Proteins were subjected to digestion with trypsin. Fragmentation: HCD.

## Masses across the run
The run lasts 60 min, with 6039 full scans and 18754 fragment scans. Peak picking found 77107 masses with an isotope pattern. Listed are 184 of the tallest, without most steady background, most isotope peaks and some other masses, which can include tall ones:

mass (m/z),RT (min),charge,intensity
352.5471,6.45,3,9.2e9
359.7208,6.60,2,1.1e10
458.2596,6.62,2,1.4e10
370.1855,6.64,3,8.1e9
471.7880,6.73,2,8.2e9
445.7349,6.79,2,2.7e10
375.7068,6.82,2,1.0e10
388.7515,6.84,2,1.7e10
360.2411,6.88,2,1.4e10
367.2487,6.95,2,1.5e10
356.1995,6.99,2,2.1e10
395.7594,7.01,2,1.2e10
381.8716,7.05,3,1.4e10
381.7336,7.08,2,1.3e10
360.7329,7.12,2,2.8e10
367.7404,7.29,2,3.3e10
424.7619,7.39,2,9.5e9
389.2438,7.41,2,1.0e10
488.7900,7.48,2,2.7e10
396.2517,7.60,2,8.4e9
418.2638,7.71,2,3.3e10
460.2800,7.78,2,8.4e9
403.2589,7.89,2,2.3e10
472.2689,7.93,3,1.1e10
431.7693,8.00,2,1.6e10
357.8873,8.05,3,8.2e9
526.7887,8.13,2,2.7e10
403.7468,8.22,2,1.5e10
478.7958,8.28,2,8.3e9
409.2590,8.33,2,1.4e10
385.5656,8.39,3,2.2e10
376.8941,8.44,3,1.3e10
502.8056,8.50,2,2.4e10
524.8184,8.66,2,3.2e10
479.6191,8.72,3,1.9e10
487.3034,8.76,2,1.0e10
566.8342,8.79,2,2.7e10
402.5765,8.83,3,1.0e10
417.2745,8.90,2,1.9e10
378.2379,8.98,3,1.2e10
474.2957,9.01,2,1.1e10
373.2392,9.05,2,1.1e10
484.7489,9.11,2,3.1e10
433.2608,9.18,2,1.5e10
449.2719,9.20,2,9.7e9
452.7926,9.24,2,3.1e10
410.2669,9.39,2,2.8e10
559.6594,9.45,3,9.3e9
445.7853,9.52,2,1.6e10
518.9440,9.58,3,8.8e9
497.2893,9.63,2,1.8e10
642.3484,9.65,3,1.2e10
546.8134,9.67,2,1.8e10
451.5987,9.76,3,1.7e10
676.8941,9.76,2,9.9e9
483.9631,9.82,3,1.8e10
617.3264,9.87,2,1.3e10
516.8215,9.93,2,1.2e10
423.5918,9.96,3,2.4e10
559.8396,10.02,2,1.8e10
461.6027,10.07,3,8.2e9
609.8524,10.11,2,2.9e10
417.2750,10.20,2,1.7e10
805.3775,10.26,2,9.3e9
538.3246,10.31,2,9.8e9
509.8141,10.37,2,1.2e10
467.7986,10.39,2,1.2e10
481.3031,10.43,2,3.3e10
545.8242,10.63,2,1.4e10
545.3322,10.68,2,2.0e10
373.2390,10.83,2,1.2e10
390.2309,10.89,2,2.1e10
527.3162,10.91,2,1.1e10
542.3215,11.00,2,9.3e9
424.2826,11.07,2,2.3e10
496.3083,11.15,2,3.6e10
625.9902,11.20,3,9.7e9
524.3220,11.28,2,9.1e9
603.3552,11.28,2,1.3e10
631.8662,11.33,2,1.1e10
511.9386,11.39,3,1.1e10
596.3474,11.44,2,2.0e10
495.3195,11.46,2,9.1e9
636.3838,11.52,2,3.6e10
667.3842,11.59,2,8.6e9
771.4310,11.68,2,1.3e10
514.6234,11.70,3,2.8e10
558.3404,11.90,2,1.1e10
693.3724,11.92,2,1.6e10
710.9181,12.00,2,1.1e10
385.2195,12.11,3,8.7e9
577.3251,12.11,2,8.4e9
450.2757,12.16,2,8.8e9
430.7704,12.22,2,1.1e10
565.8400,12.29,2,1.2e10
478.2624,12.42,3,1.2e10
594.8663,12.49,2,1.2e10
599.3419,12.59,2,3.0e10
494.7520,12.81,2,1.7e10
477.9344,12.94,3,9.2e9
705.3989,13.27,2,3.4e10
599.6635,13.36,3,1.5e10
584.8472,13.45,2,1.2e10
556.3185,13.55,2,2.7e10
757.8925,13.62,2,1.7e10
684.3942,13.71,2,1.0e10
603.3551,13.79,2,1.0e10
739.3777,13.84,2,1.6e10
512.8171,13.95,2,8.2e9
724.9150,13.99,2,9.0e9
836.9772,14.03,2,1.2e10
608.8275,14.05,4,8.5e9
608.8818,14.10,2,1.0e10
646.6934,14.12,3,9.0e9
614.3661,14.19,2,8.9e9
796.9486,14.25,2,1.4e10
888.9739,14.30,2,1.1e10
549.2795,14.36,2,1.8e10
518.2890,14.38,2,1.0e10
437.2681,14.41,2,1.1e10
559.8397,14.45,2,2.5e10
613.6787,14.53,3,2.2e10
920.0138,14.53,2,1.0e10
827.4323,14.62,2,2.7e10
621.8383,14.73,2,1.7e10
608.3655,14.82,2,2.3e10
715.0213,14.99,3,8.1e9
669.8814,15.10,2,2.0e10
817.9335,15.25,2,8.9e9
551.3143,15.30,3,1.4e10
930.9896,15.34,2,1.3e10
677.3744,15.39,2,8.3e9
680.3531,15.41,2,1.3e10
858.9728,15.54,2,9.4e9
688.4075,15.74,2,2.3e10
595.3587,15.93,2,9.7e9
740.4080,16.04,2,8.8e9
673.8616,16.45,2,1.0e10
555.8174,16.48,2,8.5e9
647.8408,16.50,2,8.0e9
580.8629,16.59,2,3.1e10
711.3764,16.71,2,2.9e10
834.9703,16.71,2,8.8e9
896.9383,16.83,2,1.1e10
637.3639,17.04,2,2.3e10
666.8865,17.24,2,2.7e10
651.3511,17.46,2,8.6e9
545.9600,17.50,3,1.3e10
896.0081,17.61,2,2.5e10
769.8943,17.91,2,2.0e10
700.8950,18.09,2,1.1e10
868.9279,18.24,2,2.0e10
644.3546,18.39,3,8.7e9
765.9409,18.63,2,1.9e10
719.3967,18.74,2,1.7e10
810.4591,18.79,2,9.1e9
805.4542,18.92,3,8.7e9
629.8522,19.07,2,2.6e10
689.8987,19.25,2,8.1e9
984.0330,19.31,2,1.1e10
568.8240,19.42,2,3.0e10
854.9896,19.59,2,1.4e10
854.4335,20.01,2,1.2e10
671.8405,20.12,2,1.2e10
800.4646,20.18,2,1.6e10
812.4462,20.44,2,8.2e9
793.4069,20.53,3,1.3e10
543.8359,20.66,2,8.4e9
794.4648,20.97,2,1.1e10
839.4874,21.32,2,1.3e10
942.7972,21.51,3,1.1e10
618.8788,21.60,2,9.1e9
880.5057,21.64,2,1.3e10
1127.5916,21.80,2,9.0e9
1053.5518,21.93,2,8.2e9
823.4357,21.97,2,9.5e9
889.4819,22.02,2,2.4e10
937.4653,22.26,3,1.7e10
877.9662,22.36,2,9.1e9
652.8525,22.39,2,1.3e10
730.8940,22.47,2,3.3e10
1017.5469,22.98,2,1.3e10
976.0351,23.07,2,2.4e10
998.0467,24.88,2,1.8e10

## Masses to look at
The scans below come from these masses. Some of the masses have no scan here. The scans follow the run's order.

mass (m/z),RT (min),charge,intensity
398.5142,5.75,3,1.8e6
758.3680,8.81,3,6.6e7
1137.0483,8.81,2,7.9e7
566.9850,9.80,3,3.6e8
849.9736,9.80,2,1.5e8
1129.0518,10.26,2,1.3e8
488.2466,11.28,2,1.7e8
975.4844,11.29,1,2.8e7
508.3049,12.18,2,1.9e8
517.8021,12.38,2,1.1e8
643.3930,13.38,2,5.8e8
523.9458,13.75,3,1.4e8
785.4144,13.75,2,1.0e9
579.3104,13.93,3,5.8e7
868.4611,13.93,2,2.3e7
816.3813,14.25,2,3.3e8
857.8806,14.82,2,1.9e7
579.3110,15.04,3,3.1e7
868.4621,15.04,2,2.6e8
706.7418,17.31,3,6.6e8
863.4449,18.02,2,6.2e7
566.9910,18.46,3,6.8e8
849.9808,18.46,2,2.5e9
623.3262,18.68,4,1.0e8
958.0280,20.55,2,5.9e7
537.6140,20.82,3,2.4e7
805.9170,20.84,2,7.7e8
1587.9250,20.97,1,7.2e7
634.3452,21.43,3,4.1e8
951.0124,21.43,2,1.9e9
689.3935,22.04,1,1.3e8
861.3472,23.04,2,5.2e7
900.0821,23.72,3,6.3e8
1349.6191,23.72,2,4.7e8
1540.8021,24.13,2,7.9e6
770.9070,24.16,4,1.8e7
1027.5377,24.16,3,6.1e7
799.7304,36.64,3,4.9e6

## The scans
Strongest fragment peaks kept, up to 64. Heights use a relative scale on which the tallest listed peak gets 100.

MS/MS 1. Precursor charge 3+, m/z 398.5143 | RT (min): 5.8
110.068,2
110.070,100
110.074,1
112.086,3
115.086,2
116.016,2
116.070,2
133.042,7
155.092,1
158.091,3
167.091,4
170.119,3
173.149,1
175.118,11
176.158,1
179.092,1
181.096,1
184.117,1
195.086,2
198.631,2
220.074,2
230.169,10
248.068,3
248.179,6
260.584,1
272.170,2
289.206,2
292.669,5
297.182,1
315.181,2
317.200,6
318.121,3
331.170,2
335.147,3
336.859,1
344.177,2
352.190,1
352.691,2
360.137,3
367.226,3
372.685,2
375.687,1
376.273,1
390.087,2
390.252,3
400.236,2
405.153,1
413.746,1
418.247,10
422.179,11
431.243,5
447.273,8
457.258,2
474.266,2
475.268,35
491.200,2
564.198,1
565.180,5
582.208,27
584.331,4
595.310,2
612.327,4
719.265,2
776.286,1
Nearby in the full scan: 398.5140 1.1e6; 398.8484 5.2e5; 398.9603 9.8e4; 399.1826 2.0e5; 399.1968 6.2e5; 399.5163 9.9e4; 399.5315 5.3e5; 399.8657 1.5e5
Best hit: [TMT6plex]-STGHC[Carbamidomethyl]SC[Carbamidomethyl]R, 0.99
Annotation: 175.118 = y1, 335.147 = y2, 422.179 = y3, 582.208 = y4, 719.265 = y5, 360.137 = y5++, 776.286 = y6, 317.200 = b1, 418.247 = b2, 475.268 = b3, 612.327 = b4, 158.091 = y1-NH3, 318.121 = y2-NH3, 405.153 = y3-NH3, 564.198 = y4-H2O, 565.180 = y4-NH3, 400.236 = b2-H2O, 457.258 = b3-H2O, 289.206 = a1, 390.252 = a2, 447.273 = a3, 584.331 = a4, 167.091 = GH-CO internal, 195.086 = GH internal, 220.074 = C[Carbamidomethyl]S-CO internal, 248.068 = C[Carbamidomethyl]S internal, 110.070 = Imm-H, 112.086 = Imm-R-NH3, 133.042 = Imm-C(cam), 230.169 = tag ion

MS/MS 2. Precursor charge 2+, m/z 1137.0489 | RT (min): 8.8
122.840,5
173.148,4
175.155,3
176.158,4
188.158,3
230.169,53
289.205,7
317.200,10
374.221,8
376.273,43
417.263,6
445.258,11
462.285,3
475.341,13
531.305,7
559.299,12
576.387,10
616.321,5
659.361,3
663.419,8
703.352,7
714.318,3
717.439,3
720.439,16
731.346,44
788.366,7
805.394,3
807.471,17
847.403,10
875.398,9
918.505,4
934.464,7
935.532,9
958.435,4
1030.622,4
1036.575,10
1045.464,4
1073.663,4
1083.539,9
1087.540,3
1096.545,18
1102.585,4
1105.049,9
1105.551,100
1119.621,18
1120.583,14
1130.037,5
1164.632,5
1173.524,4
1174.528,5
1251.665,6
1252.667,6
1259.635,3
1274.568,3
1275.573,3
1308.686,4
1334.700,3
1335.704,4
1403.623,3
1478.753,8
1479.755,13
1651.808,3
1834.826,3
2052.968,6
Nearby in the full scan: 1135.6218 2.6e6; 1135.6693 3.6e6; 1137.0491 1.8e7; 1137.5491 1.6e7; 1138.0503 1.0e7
Best hit: [TMT6plex]-SGANGDGSM[Oxidation]SQTQSGSTVK[TMT6plex], 0.99
Annotation: 376.273 = y1, 475.341 = y2, 576.387 = y3, 663.419 = y4, 720.439 = y5, 807.471 = y6, 935.532 = y7, 1036.575 = y8, 1164.632 = y9, 1251.665 = y10, 317.200 = b1, 374.221 = b2, 445.258 = b3, 559.299 = b4, 616.321 = b5, 731.346 = b6, 788.366 = b7, 875.398 = b8, 918.505 = y7-NH3, 1334.700 = y11-CH4SO, 1478.753 = y13-CH4SO, 714.318 = b6-NH3, 958.435 = b9-CH4SO, 1045.464 = b10-CH4SO, 1173.524 = b11-CH4SO, 1274.568 = b12-CH4SO, 289.205 = a1, 417.263 = a3, 531.305 = a4, 703.352 = a6, 847.403 = a8, 1105.049 = precursor-CH4SO++, 230.169 = tag ion, 1174.528 = b11-CH4SO isotope, 1252.667 = y10 isotope, 1275.573 = b12-CH4SO isotope, 1335.704 = y11-CH4SO isotope, 1479.755 = y13-CH4SO isotope

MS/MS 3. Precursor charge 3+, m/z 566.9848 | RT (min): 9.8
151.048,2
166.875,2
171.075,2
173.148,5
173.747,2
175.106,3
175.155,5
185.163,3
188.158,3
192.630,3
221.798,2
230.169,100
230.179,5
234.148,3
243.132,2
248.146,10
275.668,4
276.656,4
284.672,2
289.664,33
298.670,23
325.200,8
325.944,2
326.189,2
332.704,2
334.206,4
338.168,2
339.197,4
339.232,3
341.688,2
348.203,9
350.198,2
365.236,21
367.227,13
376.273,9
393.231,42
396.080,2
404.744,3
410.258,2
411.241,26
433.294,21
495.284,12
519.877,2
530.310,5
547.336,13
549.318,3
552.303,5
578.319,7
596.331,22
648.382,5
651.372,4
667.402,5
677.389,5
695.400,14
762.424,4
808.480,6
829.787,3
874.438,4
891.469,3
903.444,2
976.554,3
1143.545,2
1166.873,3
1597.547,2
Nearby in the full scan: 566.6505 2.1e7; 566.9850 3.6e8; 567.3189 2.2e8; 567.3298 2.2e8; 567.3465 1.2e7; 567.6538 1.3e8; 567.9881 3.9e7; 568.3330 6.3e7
Best hit: [TMT6plex]-HQTVLENTNGK[TMT6plex], 0.99
Annotation: 376.273 = y1, 433.294 = y2, 547.336 = y3, 648.382 = y4, 762.424 = y5, 891.469 = y6, 367.227 = b1, 495.284 = b2, 248.146 = b2++, 596.331 = b3, 298.670 = b3++, 695.400 = b4, 348.203 = b4++, 808.480 = b5, 404.744 = b5++, 530.310 = y3-NH3, 874.438 = y6-NH3, 578.319 = b3-H2O, 289.664 = b3-H2O++, 677.389 = b4-H2O, 339.197 = b4-H2O++, 339.232 = a1, 667.402 = a4, 243.132 = LE internal, 230.169 = tag ion

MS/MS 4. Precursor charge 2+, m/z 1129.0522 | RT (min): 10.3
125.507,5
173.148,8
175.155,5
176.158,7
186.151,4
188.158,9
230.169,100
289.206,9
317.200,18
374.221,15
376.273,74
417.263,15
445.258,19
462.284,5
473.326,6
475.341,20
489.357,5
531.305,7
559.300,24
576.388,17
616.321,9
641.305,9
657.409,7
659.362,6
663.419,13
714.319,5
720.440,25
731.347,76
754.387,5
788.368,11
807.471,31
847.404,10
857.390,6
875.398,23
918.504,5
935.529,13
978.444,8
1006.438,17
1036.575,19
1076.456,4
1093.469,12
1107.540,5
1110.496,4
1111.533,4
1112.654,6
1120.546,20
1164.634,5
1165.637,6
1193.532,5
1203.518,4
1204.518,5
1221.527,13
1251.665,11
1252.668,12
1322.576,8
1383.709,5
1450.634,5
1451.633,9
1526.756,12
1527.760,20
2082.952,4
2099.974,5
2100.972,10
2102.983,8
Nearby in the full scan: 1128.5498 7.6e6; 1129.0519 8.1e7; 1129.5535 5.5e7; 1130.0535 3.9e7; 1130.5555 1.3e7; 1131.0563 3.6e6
Against scan 2, the neutral mass is about 15.99 Da lighter. Recurring here: scan 2's y3, y4, y5, y6, y7, y8, y9 and y10.
Best hit: [TMT6plex]-SGANGDGSMSQTQSGSTVK[TMT6plex], 0.99
Annotation: 376.273 = y1, 475.341 = y2, 576.388 = y3, 663.419 = y4, 720.440 = y5, 807.471 = y6, 935.529 = y7, 1036.575 = y8, 1164.634 = y9, 1251.665 = y10, 1526.756 = y13, 317.200 = b1, 374.221 = b2, 445.258 = b3, 559.300 = b4, 616.321 = b5, 731.347 = b6, 788.368 = b7, 875.398 = b8, 1006.438 = b9, 1093.469 = b10, 1221.527 = b11, 1322.576 = b12, 1450.634 = b13, 918.504 = y7-NH3, 714.319 = b6-NH3, 857.390 = b8-H2O, 1203.518 = b11-H2O, 289.206 = a1, 417.263 = a3, 531.305 = a4, 847.404 = a8, 978.444 = a9, 1193.532 = a11, 1120.546 = precursor-NH3++, 230.169 = tag ion, 1165.637 = y9 isotope, 1204.518 = b11-H2O isotope, 1252.668 = y10 isotope, 1451.633 = b13 isotope, 1527.760 = y13 isotope

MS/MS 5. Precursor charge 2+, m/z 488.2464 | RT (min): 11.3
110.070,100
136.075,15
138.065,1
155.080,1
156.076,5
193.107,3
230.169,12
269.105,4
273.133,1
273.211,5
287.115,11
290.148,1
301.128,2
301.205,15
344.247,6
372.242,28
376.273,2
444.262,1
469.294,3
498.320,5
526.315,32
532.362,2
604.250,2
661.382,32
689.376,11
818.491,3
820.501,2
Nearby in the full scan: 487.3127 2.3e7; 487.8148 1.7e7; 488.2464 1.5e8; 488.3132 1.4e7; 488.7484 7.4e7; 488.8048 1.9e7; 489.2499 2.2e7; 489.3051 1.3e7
Best hit: [TMT6plex]-AAPGYHM, 0.95
Annotation: 287.115 = y2, 604.250 = y5, 301.205 = b1, 372.242 = b2, 469.294 = b3, 526.315 = b4, 689.376 = b5, 269.105 = y2-H2O, 273.211 = a1, 344.247 = a2, 498.320 = a4, 661.382 = a5, 155.080 = PG internal, 273.133 = YH-CO internal, 301.128 = YH internal, 110.070 = Imm-H, 136.075 = Imm-Y, 230.169 = tag ion

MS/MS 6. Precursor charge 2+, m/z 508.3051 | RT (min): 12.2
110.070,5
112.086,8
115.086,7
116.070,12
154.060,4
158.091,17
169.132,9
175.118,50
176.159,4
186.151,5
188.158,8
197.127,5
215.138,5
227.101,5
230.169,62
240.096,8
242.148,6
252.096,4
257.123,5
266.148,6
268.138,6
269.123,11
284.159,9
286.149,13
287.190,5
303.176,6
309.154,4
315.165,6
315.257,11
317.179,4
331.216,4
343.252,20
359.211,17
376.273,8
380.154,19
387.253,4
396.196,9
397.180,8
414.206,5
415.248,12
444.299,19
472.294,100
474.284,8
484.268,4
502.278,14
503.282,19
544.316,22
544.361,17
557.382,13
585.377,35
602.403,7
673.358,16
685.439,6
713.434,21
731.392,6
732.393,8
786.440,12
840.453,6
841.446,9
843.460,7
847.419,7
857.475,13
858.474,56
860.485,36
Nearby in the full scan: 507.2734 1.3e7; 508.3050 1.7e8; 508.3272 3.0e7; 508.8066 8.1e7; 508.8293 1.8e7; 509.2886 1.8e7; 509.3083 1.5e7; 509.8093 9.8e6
Best hit: unidentified

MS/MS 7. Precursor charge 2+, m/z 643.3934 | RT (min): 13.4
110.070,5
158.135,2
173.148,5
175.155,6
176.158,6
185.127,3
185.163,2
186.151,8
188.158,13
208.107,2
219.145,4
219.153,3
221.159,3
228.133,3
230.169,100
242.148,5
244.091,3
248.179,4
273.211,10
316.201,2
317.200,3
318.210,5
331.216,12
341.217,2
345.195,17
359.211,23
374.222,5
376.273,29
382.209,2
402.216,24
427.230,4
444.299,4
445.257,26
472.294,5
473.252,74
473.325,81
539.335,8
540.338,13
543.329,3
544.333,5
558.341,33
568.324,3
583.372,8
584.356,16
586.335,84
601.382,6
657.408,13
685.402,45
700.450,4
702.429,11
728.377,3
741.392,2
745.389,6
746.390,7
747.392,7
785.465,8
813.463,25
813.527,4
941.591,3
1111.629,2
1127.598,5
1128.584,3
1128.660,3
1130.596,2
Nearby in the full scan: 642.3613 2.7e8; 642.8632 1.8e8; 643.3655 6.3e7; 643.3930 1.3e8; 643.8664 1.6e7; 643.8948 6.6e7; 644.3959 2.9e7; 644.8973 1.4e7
Best hit: [TMT6plex]-DGALVQPK[TMT6plex], 0.99
Annotation: 376.273 = y1, 473.325 = y2, 601.382 = y3, 700.450 = y4, 813.527 = y5, 941.591 = y7, 345.195 = b1, 402.216 = b2, 473.252 = b3, 586.335 = b4, 685.402 = b5, 813.463 = b6, 583.372 = y3-H2O, 584.356 = y3-NH3, 568.324 = b4-H2O, 317.200 = a1, 374.222 = a2, 445.257 = a3, 558.341 = a4, 657.408 = a5, 785.465 = a6, 185.127 = AL internal, 228.133 = VQ internal, 242.148 = GAL internal, 341.217 = LVQ internal, 230.169 = tag ion

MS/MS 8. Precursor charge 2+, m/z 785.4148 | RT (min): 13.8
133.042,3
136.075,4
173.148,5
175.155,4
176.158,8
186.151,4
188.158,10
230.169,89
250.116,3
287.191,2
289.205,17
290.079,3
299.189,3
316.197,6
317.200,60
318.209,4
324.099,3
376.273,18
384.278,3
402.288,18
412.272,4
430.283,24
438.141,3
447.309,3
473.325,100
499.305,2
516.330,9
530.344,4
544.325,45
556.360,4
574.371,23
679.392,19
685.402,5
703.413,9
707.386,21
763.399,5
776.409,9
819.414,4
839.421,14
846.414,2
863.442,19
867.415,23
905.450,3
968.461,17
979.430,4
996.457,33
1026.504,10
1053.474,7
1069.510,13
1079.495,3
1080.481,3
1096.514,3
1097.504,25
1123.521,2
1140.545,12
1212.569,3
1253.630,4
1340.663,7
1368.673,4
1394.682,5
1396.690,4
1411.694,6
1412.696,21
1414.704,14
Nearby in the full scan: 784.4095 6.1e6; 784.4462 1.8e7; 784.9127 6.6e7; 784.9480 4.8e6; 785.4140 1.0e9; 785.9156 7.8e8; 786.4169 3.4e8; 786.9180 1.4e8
Best hit: [TMT6plex]-SINYC[Carbamidomethyl]ETPK[TMT6plex], 0.99
Annotation: 376.273 = y1, 473.325 = y2, 574.371 = y3, 703.413 = y4, 863.442 = y5, 1026.504 = y6, 1140.545 = y7, 1253.630 = y8, 317.200 = b1, 430.283 = b2, 544.325 = b3, 707.386 = b4, 867.415 = b5, 996.457 = b6, 1097.504 = b7, 556.360 = y3-H2O, 685.402 = y4-H2O, 846.414 = y5-NH3, 1123.521 = y7-NH3, 412.272 = b2-H2O, 979.430 = b6-NH3, 1079.495 = b7-H2O, 1080.481 = b7-NH3, 289.205 = a1, 402.288 = a2, 516.330 = a3, 679.392 = a4, 839.421 = a5, 968.461 = a6, 1069.510 = a7, 776.409 = precursor-H2O++, 290.079 = C[Carbamidomethyl]E internal, 324.099 = YC[Carbamidomethyl] internal, 438.141 = NYC[Carbamidomethyl] internal, 133.042 = Imm-C(cam), 136.075 = Imm-Y, 230.169 = tag ion

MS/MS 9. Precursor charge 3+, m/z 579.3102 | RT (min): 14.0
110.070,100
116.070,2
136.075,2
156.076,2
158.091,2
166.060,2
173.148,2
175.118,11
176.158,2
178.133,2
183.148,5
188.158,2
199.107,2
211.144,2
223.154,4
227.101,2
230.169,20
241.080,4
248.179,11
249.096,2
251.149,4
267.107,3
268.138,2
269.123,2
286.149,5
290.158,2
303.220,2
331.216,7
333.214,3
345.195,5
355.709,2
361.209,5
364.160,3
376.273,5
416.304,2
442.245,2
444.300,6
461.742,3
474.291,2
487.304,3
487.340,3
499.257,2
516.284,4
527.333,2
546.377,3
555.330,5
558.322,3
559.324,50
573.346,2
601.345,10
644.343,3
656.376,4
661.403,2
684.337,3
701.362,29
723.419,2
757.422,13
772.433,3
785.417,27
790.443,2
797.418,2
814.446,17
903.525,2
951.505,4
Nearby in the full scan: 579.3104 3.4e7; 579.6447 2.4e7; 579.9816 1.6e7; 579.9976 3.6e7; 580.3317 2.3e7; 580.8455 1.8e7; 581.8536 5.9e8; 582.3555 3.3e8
Best hit: [TMT6plex]-TLDPEHLGQGGVQR, 0.99
Annotation: 175.118 = y1, 516.284 = y5, 644.343 = y6, 701.362 = y7, 814.446 = y8, 951.505 = y9, 331.216 = b1, 444.300 = b2, 559.324 = b3, 656.376 = b4, 785.417 = b5, 461.742 = b6++, 158.091 = y1-NH3, 286.149 = y2-NH3, 499.257 = y5-NH3, 684.337 = y7-NH3, 797.418 = y8-NH3, 303.220 = a1, 416.304 = a2, 757.422 = a5, 199.107 = PE-CO internal, 223.154 = HL-CO internal, 227.101 = PE internal, 249.096 = EH-H2O internal, 251.149 = HL internal, 267.107 = EH internal, 364.160 = PEH internal, 110.070 = Imm-H, 230.169 = tag ion

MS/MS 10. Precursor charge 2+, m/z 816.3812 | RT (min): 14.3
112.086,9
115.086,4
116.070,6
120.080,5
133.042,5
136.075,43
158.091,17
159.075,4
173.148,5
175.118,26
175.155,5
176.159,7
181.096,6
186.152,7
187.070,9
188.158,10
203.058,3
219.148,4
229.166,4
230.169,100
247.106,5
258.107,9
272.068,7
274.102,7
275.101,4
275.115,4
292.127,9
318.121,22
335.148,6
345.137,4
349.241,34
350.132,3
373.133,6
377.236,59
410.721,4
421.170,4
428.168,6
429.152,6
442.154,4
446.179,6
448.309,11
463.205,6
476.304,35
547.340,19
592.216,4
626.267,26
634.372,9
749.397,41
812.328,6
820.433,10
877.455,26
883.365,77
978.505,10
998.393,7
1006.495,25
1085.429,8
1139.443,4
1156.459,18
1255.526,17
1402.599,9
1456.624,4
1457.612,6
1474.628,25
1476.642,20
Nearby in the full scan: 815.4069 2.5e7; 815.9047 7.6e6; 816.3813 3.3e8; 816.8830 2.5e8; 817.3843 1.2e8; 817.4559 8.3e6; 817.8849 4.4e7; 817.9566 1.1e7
Best hit: [TMT6plex]-FVASDAGEYQC[Carbamidomethyl]R, 0.99
Annotation: 175.118 = y1, 335.148 = y2, 463.205 = y3, 626.267 = y4, 812.328 = y6, 883.365 = y7, 998.393 = y8, 1085.429 = y9, 1156.459 = y10, 1255.526 = y11, 377.236 = b1, 476.304 = b2, 547.340 = b3, 634.372 = b4, 749.397 = b5, 820.433 = b6, 877.455 = b7, 1006.495 = b8, 158.091 = y1-NH3, 318.121 = y2-NH3, 446.179 = y3-NH3, 1139.443 = y10-NH3, 349.241 = a1, 448.309 = a2, 978.505 = a8, 159.075 = AS internal, 187.070 = DA internal, 258.107 = AGE internal, 274.102 = ASD internal, 292.127 = YQ internal, 345.137 = ASDA internal, 350.132 = GEY internal, 373.133 = DAGE internal, 421.170 = EYQ internal, 112.086 = Imm-R-NH3, 120.080 = Imm-F, 133.042 = Imm-C(cam), 136.075 = Imm-Y, 230.169 = tag ion

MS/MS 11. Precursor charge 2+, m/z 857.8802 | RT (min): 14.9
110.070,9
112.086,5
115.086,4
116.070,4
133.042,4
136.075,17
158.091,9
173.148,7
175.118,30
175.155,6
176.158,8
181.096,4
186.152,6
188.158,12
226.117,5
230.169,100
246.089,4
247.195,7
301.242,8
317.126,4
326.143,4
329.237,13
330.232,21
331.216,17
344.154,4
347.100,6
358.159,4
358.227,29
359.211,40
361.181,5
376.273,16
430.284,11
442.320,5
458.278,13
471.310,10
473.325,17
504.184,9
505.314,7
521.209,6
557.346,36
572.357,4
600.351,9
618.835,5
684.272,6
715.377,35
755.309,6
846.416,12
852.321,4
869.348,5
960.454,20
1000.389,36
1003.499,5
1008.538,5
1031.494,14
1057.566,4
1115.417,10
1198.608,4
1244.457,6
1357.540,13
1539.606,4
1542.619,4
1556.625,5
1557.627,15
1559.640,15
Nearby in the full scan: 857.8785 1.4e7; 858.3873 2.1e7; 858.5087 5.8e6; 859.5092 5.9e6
Best hit: [TMT6plex]-QLEDMNAYC[Carbamidomethyl]GER, 0.99
Annotation: 175.118 = y1, 361.181 = y3, 521.209 = y4, 684.272 = y5, 755.309 = y6, 869.348 = y7, 1000.389 = y8, 1115.417 = y9, 1244.457 = y10, 1357.540 = y11, 358.227 = b1, 471.310 = b2, 600.351 = b3, 715.377 = b4, 846.416 = b5, 960.454 = b6, 1031.494 = b7, 158.091 = y1-NH3, 344.154 = y3-NH3, 504.184 = y4-NH3, 852.321 = y7-NH3, 330.232 = a1, 572.357 = a3, 1003.499 = a7, 246.089 = MN internal, 317.126 = MNA internal, 347.100 = C[Carbamidomethyl]GE internal, 358.159 = LED internal, 112.086 = Imm-R-NH3, 133.042 = Imm-C(cam), 136.075 = Imm-Y, 230.169 = tag ion

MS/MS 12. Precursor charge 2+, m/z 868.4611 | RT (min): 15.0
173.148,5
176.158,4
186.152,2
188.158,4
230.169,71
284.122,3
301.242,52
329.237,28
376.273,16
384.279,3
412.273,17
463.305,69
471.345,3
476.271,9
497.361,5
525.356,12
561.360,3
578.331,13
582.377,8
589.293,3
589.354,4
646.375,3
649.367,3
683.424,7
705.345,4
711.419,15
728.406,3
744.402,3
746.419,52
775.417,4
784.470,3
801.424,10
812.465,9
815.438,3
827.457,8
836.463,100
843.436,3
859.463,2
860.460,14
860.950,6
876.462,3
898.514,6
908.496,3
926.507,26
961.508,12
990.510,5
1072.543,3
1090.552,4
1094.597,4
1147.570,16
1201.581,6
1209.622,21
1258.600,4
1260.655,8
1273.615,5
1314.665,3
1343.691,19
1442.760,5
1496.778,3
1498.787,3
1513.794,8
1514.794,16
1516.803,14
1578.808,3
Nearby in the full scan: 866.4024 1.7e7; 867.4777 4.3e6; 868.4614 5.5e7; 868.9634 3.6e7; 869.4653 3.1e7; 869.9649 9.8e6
Best hit: [TMT6plex]-VM[Oxidation]LGETNPADSK[TMT6plex], 0.90
Annotation: 376.273 = y1, 463.305 = y2, 578.331 = y3, 649.367 = y4, 746.419 = y5, 860.460 = y6, 961.508 = y7, 1090.552 = y8, 1147.570 = y9, 1260.655 = y10, 329.237 = b1, 476.271 = b2, 589.354 = b3, 646.375 = b4, 775.417 = b5, 876.462 = b6, 990.510 = b7, 1273.615 = b10, 728.406 = y5-H2O, 843.436 = y6-NH3, 1072.543 = y8-H2O, 1343.691 = y11-CH4SO, 412.273 = b2-CH4SO, 525.356 = b3-CH4SO, 582.377 = b4-CH4SO, 711.419 = b5-CH4SO, 812.465 = b6-CH4SO, 926.507 = b7-CH4SO, 1094.597 = b9-CH4SO, 1209.622 = b10-CH4SO, 301.242 = a1, 561.360 = a3, 836.463 = precursor-CH4SO++, 859.463 = precursor-H2O++, 284.122 = PAD internal, 230.169 = tag ion

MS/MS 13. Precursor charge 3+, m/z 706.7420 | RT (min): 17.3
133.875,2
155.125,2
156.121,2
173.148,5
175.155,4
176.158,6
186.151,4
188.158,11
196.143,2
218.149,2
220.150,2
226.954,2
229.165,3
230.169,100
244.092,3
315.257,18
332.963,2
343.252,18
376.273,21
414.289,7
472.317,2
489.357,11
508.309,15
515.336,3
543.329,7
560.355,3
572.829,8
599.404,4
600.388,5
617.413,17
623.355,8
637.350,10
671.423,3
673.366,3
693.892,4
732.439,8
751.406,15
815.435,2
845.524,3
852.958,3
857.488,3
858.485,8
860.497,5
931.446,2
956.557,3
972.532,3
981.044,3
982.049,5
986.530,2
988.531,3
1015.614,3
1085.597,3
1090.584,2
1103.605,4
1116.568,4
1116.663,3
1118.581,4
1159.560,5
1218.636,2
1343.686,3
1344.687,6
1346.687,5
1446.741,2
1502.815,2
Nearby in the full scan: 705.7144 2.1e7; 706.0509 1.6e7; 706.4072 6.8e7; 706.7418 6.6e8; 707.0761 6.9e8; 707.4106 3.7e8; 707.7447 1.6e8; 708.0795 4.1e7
Best hit: [TMT6plex]-IAEK[TMT6plex]DEEIDQLK[TMT6plex], 0.50 or [TMT6plex]-IAEK[TMT6plex]DEELDQLK[TMT6plex], 0.50
Annotation for the first candidate: 376.273 = y1, 489.357 = y2, 617.413 = y3, 732.439 = y4, 845.524 = y5, 1103.605 = y7, 1218.636 = y8, 343.252 = b1, 414.289 = b2, 543.329 = b3, 1015.614 = b5, 508.309 = b5++, 572.829 = b6++, 637.350 = b7++, 693.892 = b8++, 751.406 = b9++, 815.435 = b10++, 599.404 = y3-H2O, 600.388 = y3-NH3, 956.557 = y6-H2O, 1085.597 = y7-H2O, 315.257 = a1, 515.336 = a3, 244.092 = DQ internal, 673.366 = AEK[TMT6plex]D internal, 230.169 = tag ion

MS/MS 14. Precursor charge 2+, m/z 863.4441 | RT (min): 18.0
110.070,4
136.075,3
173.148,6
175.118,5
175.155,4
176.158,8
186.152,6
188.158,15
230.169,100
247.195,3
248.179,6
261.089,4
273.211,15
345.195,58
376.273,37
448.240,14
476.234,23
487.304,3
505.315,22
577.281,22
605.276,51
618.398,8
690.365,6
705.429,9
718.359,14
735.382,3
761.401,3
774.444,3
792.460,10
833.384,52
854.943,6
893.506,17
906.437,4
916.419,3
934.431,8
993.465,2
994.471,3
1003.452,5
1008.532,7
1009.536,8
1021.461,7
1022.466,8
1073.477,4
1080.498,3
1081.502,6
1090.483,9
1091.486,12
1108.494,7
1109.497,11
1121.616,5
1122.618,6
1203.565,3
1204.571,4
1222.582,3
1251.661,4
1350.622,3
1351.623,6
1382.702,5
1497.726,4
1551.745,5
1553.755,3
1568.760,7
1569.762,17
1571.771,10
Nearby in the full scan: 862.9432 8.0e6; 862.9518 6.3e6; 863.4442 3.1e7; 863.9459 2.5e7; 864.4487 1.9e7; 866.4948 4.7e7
Best hit: [TMT6plex]-DMELDTSSIEK[TMT6plex], 0.99
Annotation: 376.273 = y1, 505.315 = y2, 618.398 = y3, 705.429 = y4, 792.460 = y5, 893.506 = y6, 1008.532 = y7, 1121.616 = y8, 345.195 = b1, 476.234 = b2, 605.276 = b3, 718.359 = b4, 833.384 = b5, 934.431 = b6, 1021.461 = b7, 1108.494 = b8, 1350.622 = b10, 487.304 = y2-H2O, 774.444 = y5-H2O, 916.419 = b6-H2O, 1003.452 = b7-H2O, 1090.483 = b8-H2O, 1203.565 = b9-H2O, 448.240 = a2, 577.281 = a3, 690.365 = a4, 906.437 = a6, 993.465 = a7, 1080.498 = a8, 261.089 = ME internal, 230.169 = tag ion, 1009.536 = y7 isotope, 1022.466 = b7 isotope, 1122.618 = y8 isotope, 1204.571 = b9-H2O isotope

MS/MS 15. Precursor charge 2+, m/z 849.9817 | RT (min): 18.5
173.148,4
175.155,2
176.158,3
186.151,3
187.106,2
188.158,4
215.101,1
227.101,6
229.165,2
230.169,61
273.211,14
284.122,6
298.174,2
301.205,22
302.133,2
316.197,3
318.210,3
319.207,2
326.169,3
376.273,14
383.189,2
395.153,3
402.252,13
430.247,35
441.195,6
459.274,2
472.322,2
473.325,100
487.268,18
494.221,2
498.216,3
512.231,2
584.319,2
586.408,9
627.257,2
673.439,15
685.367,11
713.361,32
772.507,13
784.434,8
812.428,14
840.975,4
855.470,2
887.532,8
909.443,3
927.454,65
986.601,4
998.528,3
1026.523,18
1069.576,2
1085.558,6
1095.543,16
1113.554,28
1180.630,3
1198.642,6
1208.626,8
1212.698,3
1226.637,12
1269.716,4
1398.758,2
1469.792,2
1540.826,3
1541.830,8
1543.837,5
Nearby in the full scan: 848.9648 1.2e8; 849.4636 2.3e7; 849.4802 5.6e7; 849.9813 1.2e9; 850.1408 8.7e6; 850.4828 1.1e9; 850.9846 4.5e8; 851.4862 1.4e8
Best hit: [TMT6plex]-AEGPEVDVSLPK[TMT6plex], 0.99
Annotation: 376.273 = y1, 473.325 = y2, 586.408 = y3, 673.439 = y4, 772.507 = y5, 887.532 = y6, 986.601 = y7, 1212.698 = y9, 1269.716 = y10, 1398.758 = y11, 301.205 = b1, 430.247 = b2, 487.268 = b3, 584.319 = b4, 713.361 = b5, 812.428 = b6, 927.454 = b7, 1026.523 = b8, 1113.554 = b9, 1226.637 = b10, 909.443 = b7-H2O, 1095.543 = b9-H2O, 1208.626 = b10-H2O, 273.211 = a1, 402.252 = a2, 459.274 = a3, 685.367 = a5, 784.434 = a6, 998.528 = a8, 1085.558 = a9, 1198.642 = a10, 840.975 = precursor-H2O++, 187.106 = VS internal, 215.101 = VD internal, 227.101 = PE internal, 284.122 = EGP internal, 298.174 = SLP internal, 302.133 = DVS internal, 326.169 = PEV internal, 383.189 = GPEV internal, 441.195 = PEVD internal, 230.169 = tag ion

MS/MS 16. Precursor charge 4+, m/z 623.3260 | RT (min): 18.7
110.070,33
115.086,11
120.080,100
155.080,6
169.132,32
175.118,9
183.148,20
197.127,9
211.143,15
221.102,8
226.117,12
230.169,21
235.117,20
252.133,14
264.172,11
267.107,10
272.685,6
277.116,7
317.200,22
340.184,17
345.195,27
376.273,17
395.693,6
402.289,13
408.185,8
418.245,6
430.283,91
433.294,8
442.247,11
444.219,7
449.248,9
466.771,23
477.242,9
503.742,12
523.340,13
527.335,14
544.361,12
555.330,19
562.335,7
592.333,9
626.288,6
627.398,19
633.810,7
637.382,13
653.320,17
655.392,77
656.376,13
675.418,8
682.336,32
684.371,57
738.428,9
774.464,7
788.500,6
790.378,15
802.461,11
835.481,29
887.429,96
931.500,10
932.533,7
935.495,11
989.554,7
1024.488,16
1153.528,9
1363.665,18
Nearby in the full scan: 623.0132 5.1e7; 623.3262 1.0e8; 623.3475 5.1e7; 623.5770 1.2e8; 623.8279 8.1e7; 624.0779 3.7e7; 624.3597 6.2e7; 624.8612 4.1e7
Best hit: no peptide assigned

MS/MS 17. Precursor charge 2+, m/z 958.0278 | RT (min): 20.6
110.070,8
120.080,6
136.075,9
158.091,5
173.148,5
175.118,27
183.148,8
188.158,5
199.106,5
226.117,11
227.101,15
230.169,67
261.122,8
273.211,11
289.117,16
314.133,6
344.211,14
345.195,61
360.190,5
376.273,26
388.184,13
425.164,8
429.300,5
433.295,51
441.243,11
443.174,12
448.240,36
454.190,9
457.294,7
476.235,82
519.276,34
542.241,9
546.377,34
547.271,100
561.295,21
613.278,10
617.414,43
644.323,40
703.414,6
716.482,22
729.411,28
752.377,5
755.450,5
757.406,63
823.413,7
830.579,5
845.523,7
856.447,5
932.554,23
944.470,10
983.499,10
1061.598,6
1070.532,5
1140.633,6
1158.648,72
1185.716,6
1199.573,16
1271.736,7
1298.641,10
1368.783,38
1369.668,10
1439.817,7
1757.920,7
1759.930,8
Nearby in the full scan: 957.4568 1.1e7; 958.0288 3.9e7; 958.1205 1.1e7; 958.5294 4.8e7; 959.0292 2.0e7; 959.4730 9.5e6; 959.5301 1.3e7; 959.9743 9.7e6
Best hit: [TMT6plex]-DMAPLPESEVALGK[TMT6plex], 0.99
Annotation: 376.273 = y1, 433.295 = y2, 546.377 = y3, 617.414 = y4, 716.482 = y5, 845.523 = y6, 932.554 = y7, 1061.598 = y8, 1158.648 = y9, 1271.736 = y10, 1368.783 = y11, 1439.817 = y12, 345.195 = b1, 476.235 = b2, 547.271 = b3, 644.323 = b4, 757.406 = b5, 983.499 = b7, 1070.532 = b8, 1199.573 = b9, 1298.641 = b10, 1369.668 = b11, 1140.633 = y9-H2O, 448.240 = a2, 519.276 = a3, 729.411 = a5, 199.106 = PE-CO internal, 227.101 = PE internal, 314.133 = PES internal, 443.174 = PESE internal, 542.241 = PESEV internal, 613.278 = PESEVA internal, 230.169 = tag ion

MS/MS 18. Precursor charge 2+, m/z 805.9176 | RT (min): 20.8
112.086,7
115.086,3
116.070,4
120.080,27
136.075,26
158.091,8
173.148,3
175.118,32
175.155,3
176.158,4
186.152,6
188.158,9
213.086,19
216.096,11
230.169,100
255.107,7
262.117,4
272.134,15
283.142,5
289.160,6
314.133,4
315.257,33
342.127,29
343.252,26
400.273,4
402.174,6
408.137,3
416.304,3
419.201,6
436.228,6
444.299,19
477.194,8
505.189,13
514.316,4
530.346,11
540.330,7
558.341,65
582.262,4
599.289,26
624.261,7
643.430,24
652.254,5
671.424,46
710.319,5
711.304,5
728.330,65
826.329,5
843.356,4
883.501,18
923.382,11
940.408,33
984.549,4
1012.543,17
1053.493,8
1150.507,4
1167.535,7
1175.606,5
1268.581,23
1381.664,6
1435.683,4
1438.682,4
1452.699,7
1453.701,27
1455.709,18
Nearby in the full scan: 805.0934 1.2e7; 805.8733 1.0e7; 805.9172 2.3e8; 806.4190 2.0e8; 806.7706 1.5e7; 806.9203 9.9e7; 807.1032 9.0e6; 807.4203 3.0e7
Best hit: [TMT6plex]-ITNIPDEYFNR, 0.99
Annotation: 175.118 = y1, 289.160 = y2, 436.228 = y3, 599.289 = y4, 728.330 = y5, 843.356 = y6, 940.408 = y7, 1053.493 = y8, 1167.535 = y9, 1268.581 = y10, 343.252 = b1, 444.299 = b2, 558.341 = b3, 671.424 = b4, 883.501 = b6, 1012.543 = b7, 1175.606 = b8, 158.091 = y1-NH3, 272.134 = y2-NH3, 419.201 = y3-NH3, 582.262 = y4-NH3, 710.319 = y5-H2O, 711.304 = y5-NH3, 826.329 = y6-NH3, 923.382 = y7-NH3, 1150.507 = y9-NH3, 540.330 = b3-H2O, 315.257 = a1, 416.304 = a2, 530.346 = a3, 643.430 = a4, 984.549 = a7, 213.086 = PD internal, 216.096 = TN internal, 262.117 = FN internal, 342.127 = PDE internal, 408.137 = DEY internal, 505.189 = PDEY internal, 652.254 = PDEYF internal, 112.086 = Imm-R-NH3, 120.080 = Imm-F, 136.075 = Imm-Y, 230.169 = tag ion

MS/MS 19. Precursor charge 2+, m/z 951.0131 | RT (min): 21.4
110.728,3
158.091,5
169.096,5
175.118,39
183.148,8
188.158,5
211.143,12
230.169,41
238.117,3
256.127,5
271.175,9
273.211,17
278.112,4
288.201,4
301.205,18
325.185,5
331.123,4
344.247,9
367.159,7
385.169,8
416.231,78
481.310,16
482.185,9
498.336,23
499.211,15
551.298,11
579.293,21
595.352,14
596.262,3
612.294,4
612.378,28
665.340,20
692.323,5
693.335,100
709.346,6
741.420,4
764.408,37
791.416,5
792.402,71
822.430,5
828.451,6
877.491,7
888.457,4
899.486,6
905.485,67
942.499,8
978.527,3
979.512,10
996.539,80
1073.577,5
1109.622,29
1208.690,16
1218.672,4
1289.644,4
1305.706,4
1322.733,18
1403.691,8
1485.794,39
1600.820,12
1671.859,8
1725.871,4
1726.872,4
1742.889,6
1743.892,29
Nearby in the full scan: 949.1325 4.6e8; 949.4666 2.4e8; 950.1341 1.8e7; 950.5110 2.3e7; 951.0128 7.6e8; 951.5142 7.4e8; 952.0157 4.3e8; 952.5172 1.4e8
Best hit: [TMT6plex]-ADYNVLPASENPLLR, 0.99
Annotation: 175.118 = y1, 288.201 = y2, 498.336 = y4, 612.378 = y5, 741.420 = y6, 828.451 = y7, 899.486 = y8, 996.539 = y9, 1109.622 = y10, 1208.690 = y11, 1322.733 = y12, 1485.794 = y13, 1600.820 = y14, 301.205 = b1, 416.231 = b2, 579.293 = b3, 693.335 = b4, 792.402 = b5, 905.485 = b6, 1073.577 = b8, 1289.644 = b10, 1403.691 = b11, 158.091 = y1-NH3, 271.175 = y2-NH3, 481.310 = y4-NH3, 595.352 = y5-NH3, 978.527 = y9-H2O, 979.512 = y9-NH3, 1305.706 = y12-NH3, 888.457 = b6-NH3, 273.211 = a1, 551.298 = a3, 665.340 = a4, 764.408 = a5, 877.491 = a6, 942.499 = precursor-NH3++, 169.096 = PA internal, 183.148 = LP-CO internal, 211.143 = LP internal, 238.117 = PAS-H2O internal, 256.127 = PAS internal, 278.112 = YN internal, 325.185 = NPL internal, 331.123 = SEN internal, 385.169 = PASE internal, 499.211 = PASEN internal, 596.262 = PASENP internal, 230.169 = tag ion

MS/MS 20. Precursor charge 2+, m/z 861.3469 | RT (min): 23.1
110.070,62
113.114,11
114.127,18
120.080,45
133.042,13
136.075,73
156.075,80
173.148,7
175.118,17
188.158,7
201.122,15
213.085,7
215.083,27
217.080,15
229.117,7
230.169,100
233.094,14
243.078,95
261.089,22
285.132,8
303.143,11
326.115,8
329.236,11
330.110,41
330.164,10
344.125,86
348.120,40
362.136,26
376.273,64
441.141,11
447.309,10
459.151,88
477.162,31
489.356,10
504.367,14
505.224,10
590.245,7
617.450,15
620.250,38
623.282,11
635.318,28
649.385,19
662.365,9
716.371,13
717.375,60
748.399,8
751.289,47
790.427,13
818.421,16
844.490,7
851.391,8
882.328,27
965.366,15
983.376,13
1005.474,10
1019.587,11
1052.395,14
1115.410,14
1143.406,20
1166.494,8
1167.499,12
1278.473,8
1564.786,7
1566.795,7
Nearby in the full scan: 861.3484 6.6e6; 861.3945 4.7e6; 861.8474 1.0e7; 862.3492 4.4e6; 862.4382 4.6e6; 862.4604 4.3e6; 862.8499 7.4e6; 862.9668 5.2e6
Best hit: [TMT6plex]-C[Carbamidomethyl]DDMMTC[Carbamidomethyl]YLFH, 0.99
Annotation: 156.075 = y1, 303.143 = y2, 505.224 = b2, 620.250 = b3, 751.289 = b4, 882.328 = b5, 983.376 = b6, 1143.406 = b7, 285.132 = y2-H2O, 965.366 = b6-H2O, 1115.410 = a7, 110.070 = Imm-H, 120.080 = Imm-F, 133.042 = Imm-C(cam), 136.075 = Imm-Y, 230.169 = tag ion

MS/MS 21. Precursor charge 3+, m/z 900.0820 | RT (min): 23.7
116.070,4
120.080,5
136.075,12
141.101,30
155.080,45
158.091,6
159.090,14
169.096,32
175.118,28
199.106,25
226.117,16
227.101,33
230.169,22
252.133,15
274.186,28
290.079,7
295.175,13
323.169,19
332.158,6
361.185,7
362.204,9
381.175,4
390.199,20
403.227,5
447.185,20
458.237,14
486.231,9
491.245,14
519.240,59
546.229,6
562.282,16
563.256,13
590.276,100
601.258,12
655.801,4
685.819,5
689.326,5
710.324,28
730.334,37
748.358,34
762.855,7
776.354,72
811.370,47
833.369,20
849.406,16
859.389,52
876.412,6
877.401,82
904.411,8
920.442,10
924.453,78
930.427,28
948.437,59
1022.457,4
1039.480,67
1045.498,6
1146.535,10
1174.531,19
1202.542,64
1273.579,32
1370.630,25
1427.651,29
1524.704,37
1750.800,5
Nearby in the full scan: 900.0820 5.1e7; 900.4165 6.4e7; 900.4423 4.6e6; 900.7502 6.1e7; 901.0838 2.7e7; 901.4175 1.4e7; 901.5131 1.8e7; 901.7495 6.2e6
Best hit: [TMT6plex]-C[Carbamidomethyl]EAWTAPEPGPAYDLTFC[Carbamidomethyl]EVR, 0.99
Annotation: 175.118 = y1, 274.186 = y2, 403.227 = y3, 563.256 = y4, 710.324 = y5, 811.370 = y6, 924.453 = y7, 1039.480 = y8, 1202.542 = y9, 1273.579 = y10, 1370.630 = y11, 685.819 = y11++, 1427.651 = y12, 1524.704 = y13, 762.855 = y13++, 1750.800 = y15, 390.199 = b1, 519.240 = b2, 590.276 = b3, 776.354 = b4, 877.401 = b5, 948.437 = b6, 1045.498 = b7, 1174.531 = b8, 158.091 = y1-NH3, 546.229 = y4-NH3, 1022.457 = y8-NH3, 859.389 = b5-H2O, 930.427 = b6-H2O, 362.204 = a1, 491.245 = a2, 562.282 = a3, 748.358 = a4, 849.406 = a5, 920.442 = a6, 1146.535 = a8, 141.101 = AP-CO internal, 155.080 = PG internal, 169.096 = AP internal, 199.106 = PE-CO internal, 226.117 = GPA internal, 227.101 = PE internal, 252.133 = PGP internal, 290.079 = C[Carbamidomethyl]E internal, 323.169 = PGPA internal, 332.158 = PAY internal, 381.175 = PEPG internal, 447.185 = PAYD internal, 486.231 = PGPAY internal, 601.258 = PGPAYD internal, 120.080 = Imm-F, 136.075 = Imm-Y, 159.090 = Imm-W, 230.169 = tag ion

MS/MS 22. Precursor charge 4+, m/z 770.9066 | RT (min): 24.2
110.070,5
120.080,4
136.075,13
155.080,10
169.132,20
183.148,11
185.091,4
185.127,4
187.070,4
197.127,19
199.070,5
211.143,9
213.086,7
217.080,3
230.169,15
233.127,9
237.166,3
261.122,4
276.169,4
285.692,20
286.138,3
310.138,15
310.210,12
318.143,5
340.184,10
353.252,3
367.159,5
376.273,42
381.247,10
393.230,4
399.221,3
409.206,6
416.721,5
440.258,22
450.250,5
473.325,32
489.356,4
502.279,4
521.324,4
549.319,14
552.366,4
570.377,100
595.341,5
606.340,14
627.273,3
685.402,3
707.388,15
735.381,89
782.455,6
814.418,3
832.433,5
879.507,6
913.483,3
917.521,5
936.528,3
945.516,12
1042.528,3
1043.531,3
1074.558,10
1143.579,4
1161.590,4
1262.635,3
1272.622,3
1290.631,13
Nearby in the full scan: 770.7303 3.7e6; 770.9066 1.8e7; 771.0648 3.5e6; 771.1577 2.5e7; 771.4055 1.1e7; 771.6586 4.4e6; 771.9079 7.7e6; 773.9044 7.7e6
Best hit: [TMT6plex]-YGVGEPLESEPVLAVDPYGPPDPPK[TMT6plex], 0.99
Annotation: 376.273 = y1, 473.325 = y2, 237.166 = y2++, 570.377 = y3, 285.692 = y3++, 685.402 = y4, 782.455 = y5, 879.507 = y6, 440.258 = y6++, 936.528 = y7, 393.230 = b1, 450.250 = b2, 549.319 = b3, 606.340 = b4, 735.381 = b5, 832.433 = b6, 945.516 = b7, 1074.558 = b8, 1161.590 = b9, 1290.631 = b10, 552.366 = y3-H2O, 814.418 = b6-H2O, 1143.579 = b9-H2O, 1272.622 = b10-H2O, 521.324 = a3, 707.388 = a5, 917.521 = a7, 1262.635 = a10, 155.080 = GP internal, 169.132 = PV-CO internal, 183.148 = PL-CO internal, 185.091 = DP-CO internal, 185.127 = LA internal, 187.070 = GE internal, 197.127 = PV internal, 199.070 = ES-H2O internal, 211.143 = PL internal, 213.086 = DP internal, 217.080 = ES internal, 233.127 = PY-CO internal, 261.122 = PY internal, 286.138 = VGE internal, 310.138 = PPD internal, 310.210 = PVL internal, 318.143 = PYG internal, 340.184 = EPL internal, 367.159 = GPPD internal, 381.247 = PVLA internal, 399.221 = LAVD internal, 595.341 = PVLAVD internal, 627.273 = PYGPPD internal, 136.075 = Imm-Y, 230.169 = tag ion

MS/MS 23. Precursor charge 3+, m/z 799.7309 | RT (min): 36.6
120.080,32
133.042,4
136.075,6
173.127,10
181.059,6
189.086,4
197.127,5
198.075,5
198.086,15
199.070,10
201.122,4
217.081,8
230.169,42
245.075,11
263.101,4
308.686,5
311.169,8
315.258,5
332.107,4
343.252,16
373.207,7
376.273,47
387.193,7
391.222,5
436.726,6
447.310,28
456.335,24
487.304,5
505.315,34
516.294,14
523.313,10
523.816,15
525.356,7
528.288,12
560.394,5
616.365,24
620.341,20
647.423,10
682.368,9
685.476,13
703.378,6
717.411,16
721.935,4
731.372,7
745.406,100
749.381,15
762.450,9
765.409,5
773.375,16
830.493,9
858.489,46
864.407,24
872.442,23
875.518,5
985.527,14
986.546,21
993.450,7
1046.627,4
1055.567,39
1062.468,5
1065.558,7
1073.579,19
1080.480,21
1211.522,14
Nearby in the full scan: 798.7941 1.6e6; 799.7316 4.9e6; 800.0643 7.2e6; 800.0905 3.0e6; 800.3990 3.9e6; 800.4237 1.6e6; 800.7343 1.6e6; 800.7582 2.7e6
Best hit: [TMT6plex]-LLC[Carbamidomethyl]ELQSIMSEDEDEK[TMT6plex], 0.99
Annotation: 376.273 = y1, 505.315 = y2, 620.341 = y3, 749.381 = y4, 864.407 = y5, 993.450 = y6, 1080.480 = y7, 1211.522 = y8, 343.252 = b1, 456.335 = b2, 616.365 = b3, 745.406 = b4, 858.489 = b5, 986.546 = b6, 1073.579 = b7, 487.304 = y2-H2O, 731.372 = y4-H2O, 1062.468 = y7-H2O, 1055.567 = b7-H2O, 315.258 = a1, 717.411 = a4, 830.493 = a5, 173.127 = SI-CO internal, 189.086 = SE-CO internal, 199.070 = SE-H2O internal, 201.122 = SI internal, 217.081 = SE internal, 245.075 = ED internal, 332.107 = SED internal, 133.042 = Imm-C(cam), 230.169 = tag ion

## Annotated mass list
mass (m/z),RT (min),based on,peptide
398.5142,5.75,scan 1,[TMT6plex]-STGHC[Carbamidomethyl]SC[Carbamidomethyl]R
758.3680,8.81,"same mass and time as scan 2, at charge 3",[TMT6plex]-SGANGDGSM[Oxidation]SQTQSGSTVK[TMT6plex]
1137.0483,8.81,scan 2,[TMT6plex]-SGANGDGSM[Oxidation]SQTQSGSTVK[TMT6plex]
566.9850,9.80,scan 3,[TMT6plex]-HQTVLENTNGK[TMT6plex]
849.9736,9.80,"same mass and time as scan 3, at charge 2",[TMT6plex]-HQTVLENTNGK[TMT6plex]
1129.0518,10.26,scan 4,[TMT6plex]-SGANGDGSMSQTQSGSTVK[TMT6plex]
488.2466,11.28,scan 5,[TMT6plex]-AAPGYHM
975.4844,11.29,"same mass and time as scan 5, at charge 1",[TMT6plex]-AAPGYHM
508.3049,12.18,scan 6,unassigned
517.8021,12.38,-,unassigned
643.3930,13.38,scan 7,[TMT6plex]-DGALVQPK[TMT6plex]
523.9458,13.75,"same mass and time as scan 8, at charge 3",[TMT6plex]-SINYC[Carbamidomethyl]ETPK[TMT6plex]
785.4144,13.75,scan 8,[TMT6plex]-SINYC[Carbamidomethyl]ETPK[TMT6plex]
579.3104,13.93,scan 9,[TMT6plex]-TLDPEHLGQGGVQR
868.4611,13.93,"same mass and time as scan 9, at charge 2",[TMT6plex]-TLDPEHLGQGGVQR
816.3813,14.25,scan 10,[TMT6plex]-FVASDAGEYQC[Carbamidomethyl]R
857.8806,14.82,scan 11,[TMT6plex]-QLEDMNAYC[Carbamidomethyl]GER
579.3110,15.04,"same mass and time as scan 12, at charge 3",[TMT6plex]-VM[Oxidation]LGETNPADSK[TMT6plex]
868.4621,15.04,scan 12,[TMT6plex]-VM[Oxidation]LGETNPADSK[TMT6plex]
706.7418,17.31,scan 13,[TMT6plex]-IAEK[TMT6plex]DEEIDQLK[TMT6plex] (I or L uncertain)
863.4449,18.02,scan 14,[TMT6plex]-DMELDTSSIEK[TMT6plex]
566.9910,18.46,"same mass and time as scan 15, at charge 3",[TMT6plex]-AEGPEVDVSLPK[TMT6plex]
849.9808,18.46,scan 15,[TMT6plex]-AEGPEVDVSLPK[TMT6plex]
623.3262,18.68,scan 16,unassigned
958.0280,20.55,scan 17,[TMT6plex]-DMAPLPESEVALGK[TMT6plex]
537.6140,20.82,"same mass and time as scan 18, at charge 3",[TMT6plex]-ITNIPDEYFNR
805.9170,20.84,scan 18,[TMT6plex]-ITNIPDEYFNR
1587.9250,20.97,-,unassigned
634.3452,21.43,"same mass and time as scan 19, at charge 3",[TMT6plex]-ADYNVLPASENPLLR
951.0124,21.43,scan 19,[TMT6plex]-ADYNVLPASENPLLR
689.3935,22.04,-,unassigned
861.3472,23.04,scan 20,[TMT6plex]-C[Carbamidomethyl]DDMMTC[Carbamidomethyl]YLFH
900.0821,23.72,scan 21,[TMT6plex]-C[Carbamidomethyl]EAWTAPEPGPAYDLTFC[Carbamidomethyl]EVR
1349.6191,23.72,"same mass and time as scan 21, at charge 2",[TMT6plex]-C[Carbamidomethyl]EAWTAPEPGPAYDLTFC[Carbamidomethyl]EVR
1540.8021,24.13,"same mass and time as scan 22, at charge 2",[TMT6plex]-YGVGEPLESEPVLAVDPYGPPDPPK[TMT6plex]
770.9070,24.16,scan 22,[TMT6plex]-YGVGEPLESEPVLAVDPYGPPDPPK[TMT6plex]
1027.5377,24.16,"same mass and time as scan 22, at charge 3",[TMT6plex]-YGVGEPLESEPVLAVDPYGPPDPPK[TMT6plex]
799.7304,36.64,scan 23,[TMT6plex]-LLC[Carbamidomethyl]ELQSIMSEDEDEK[TMT6plex]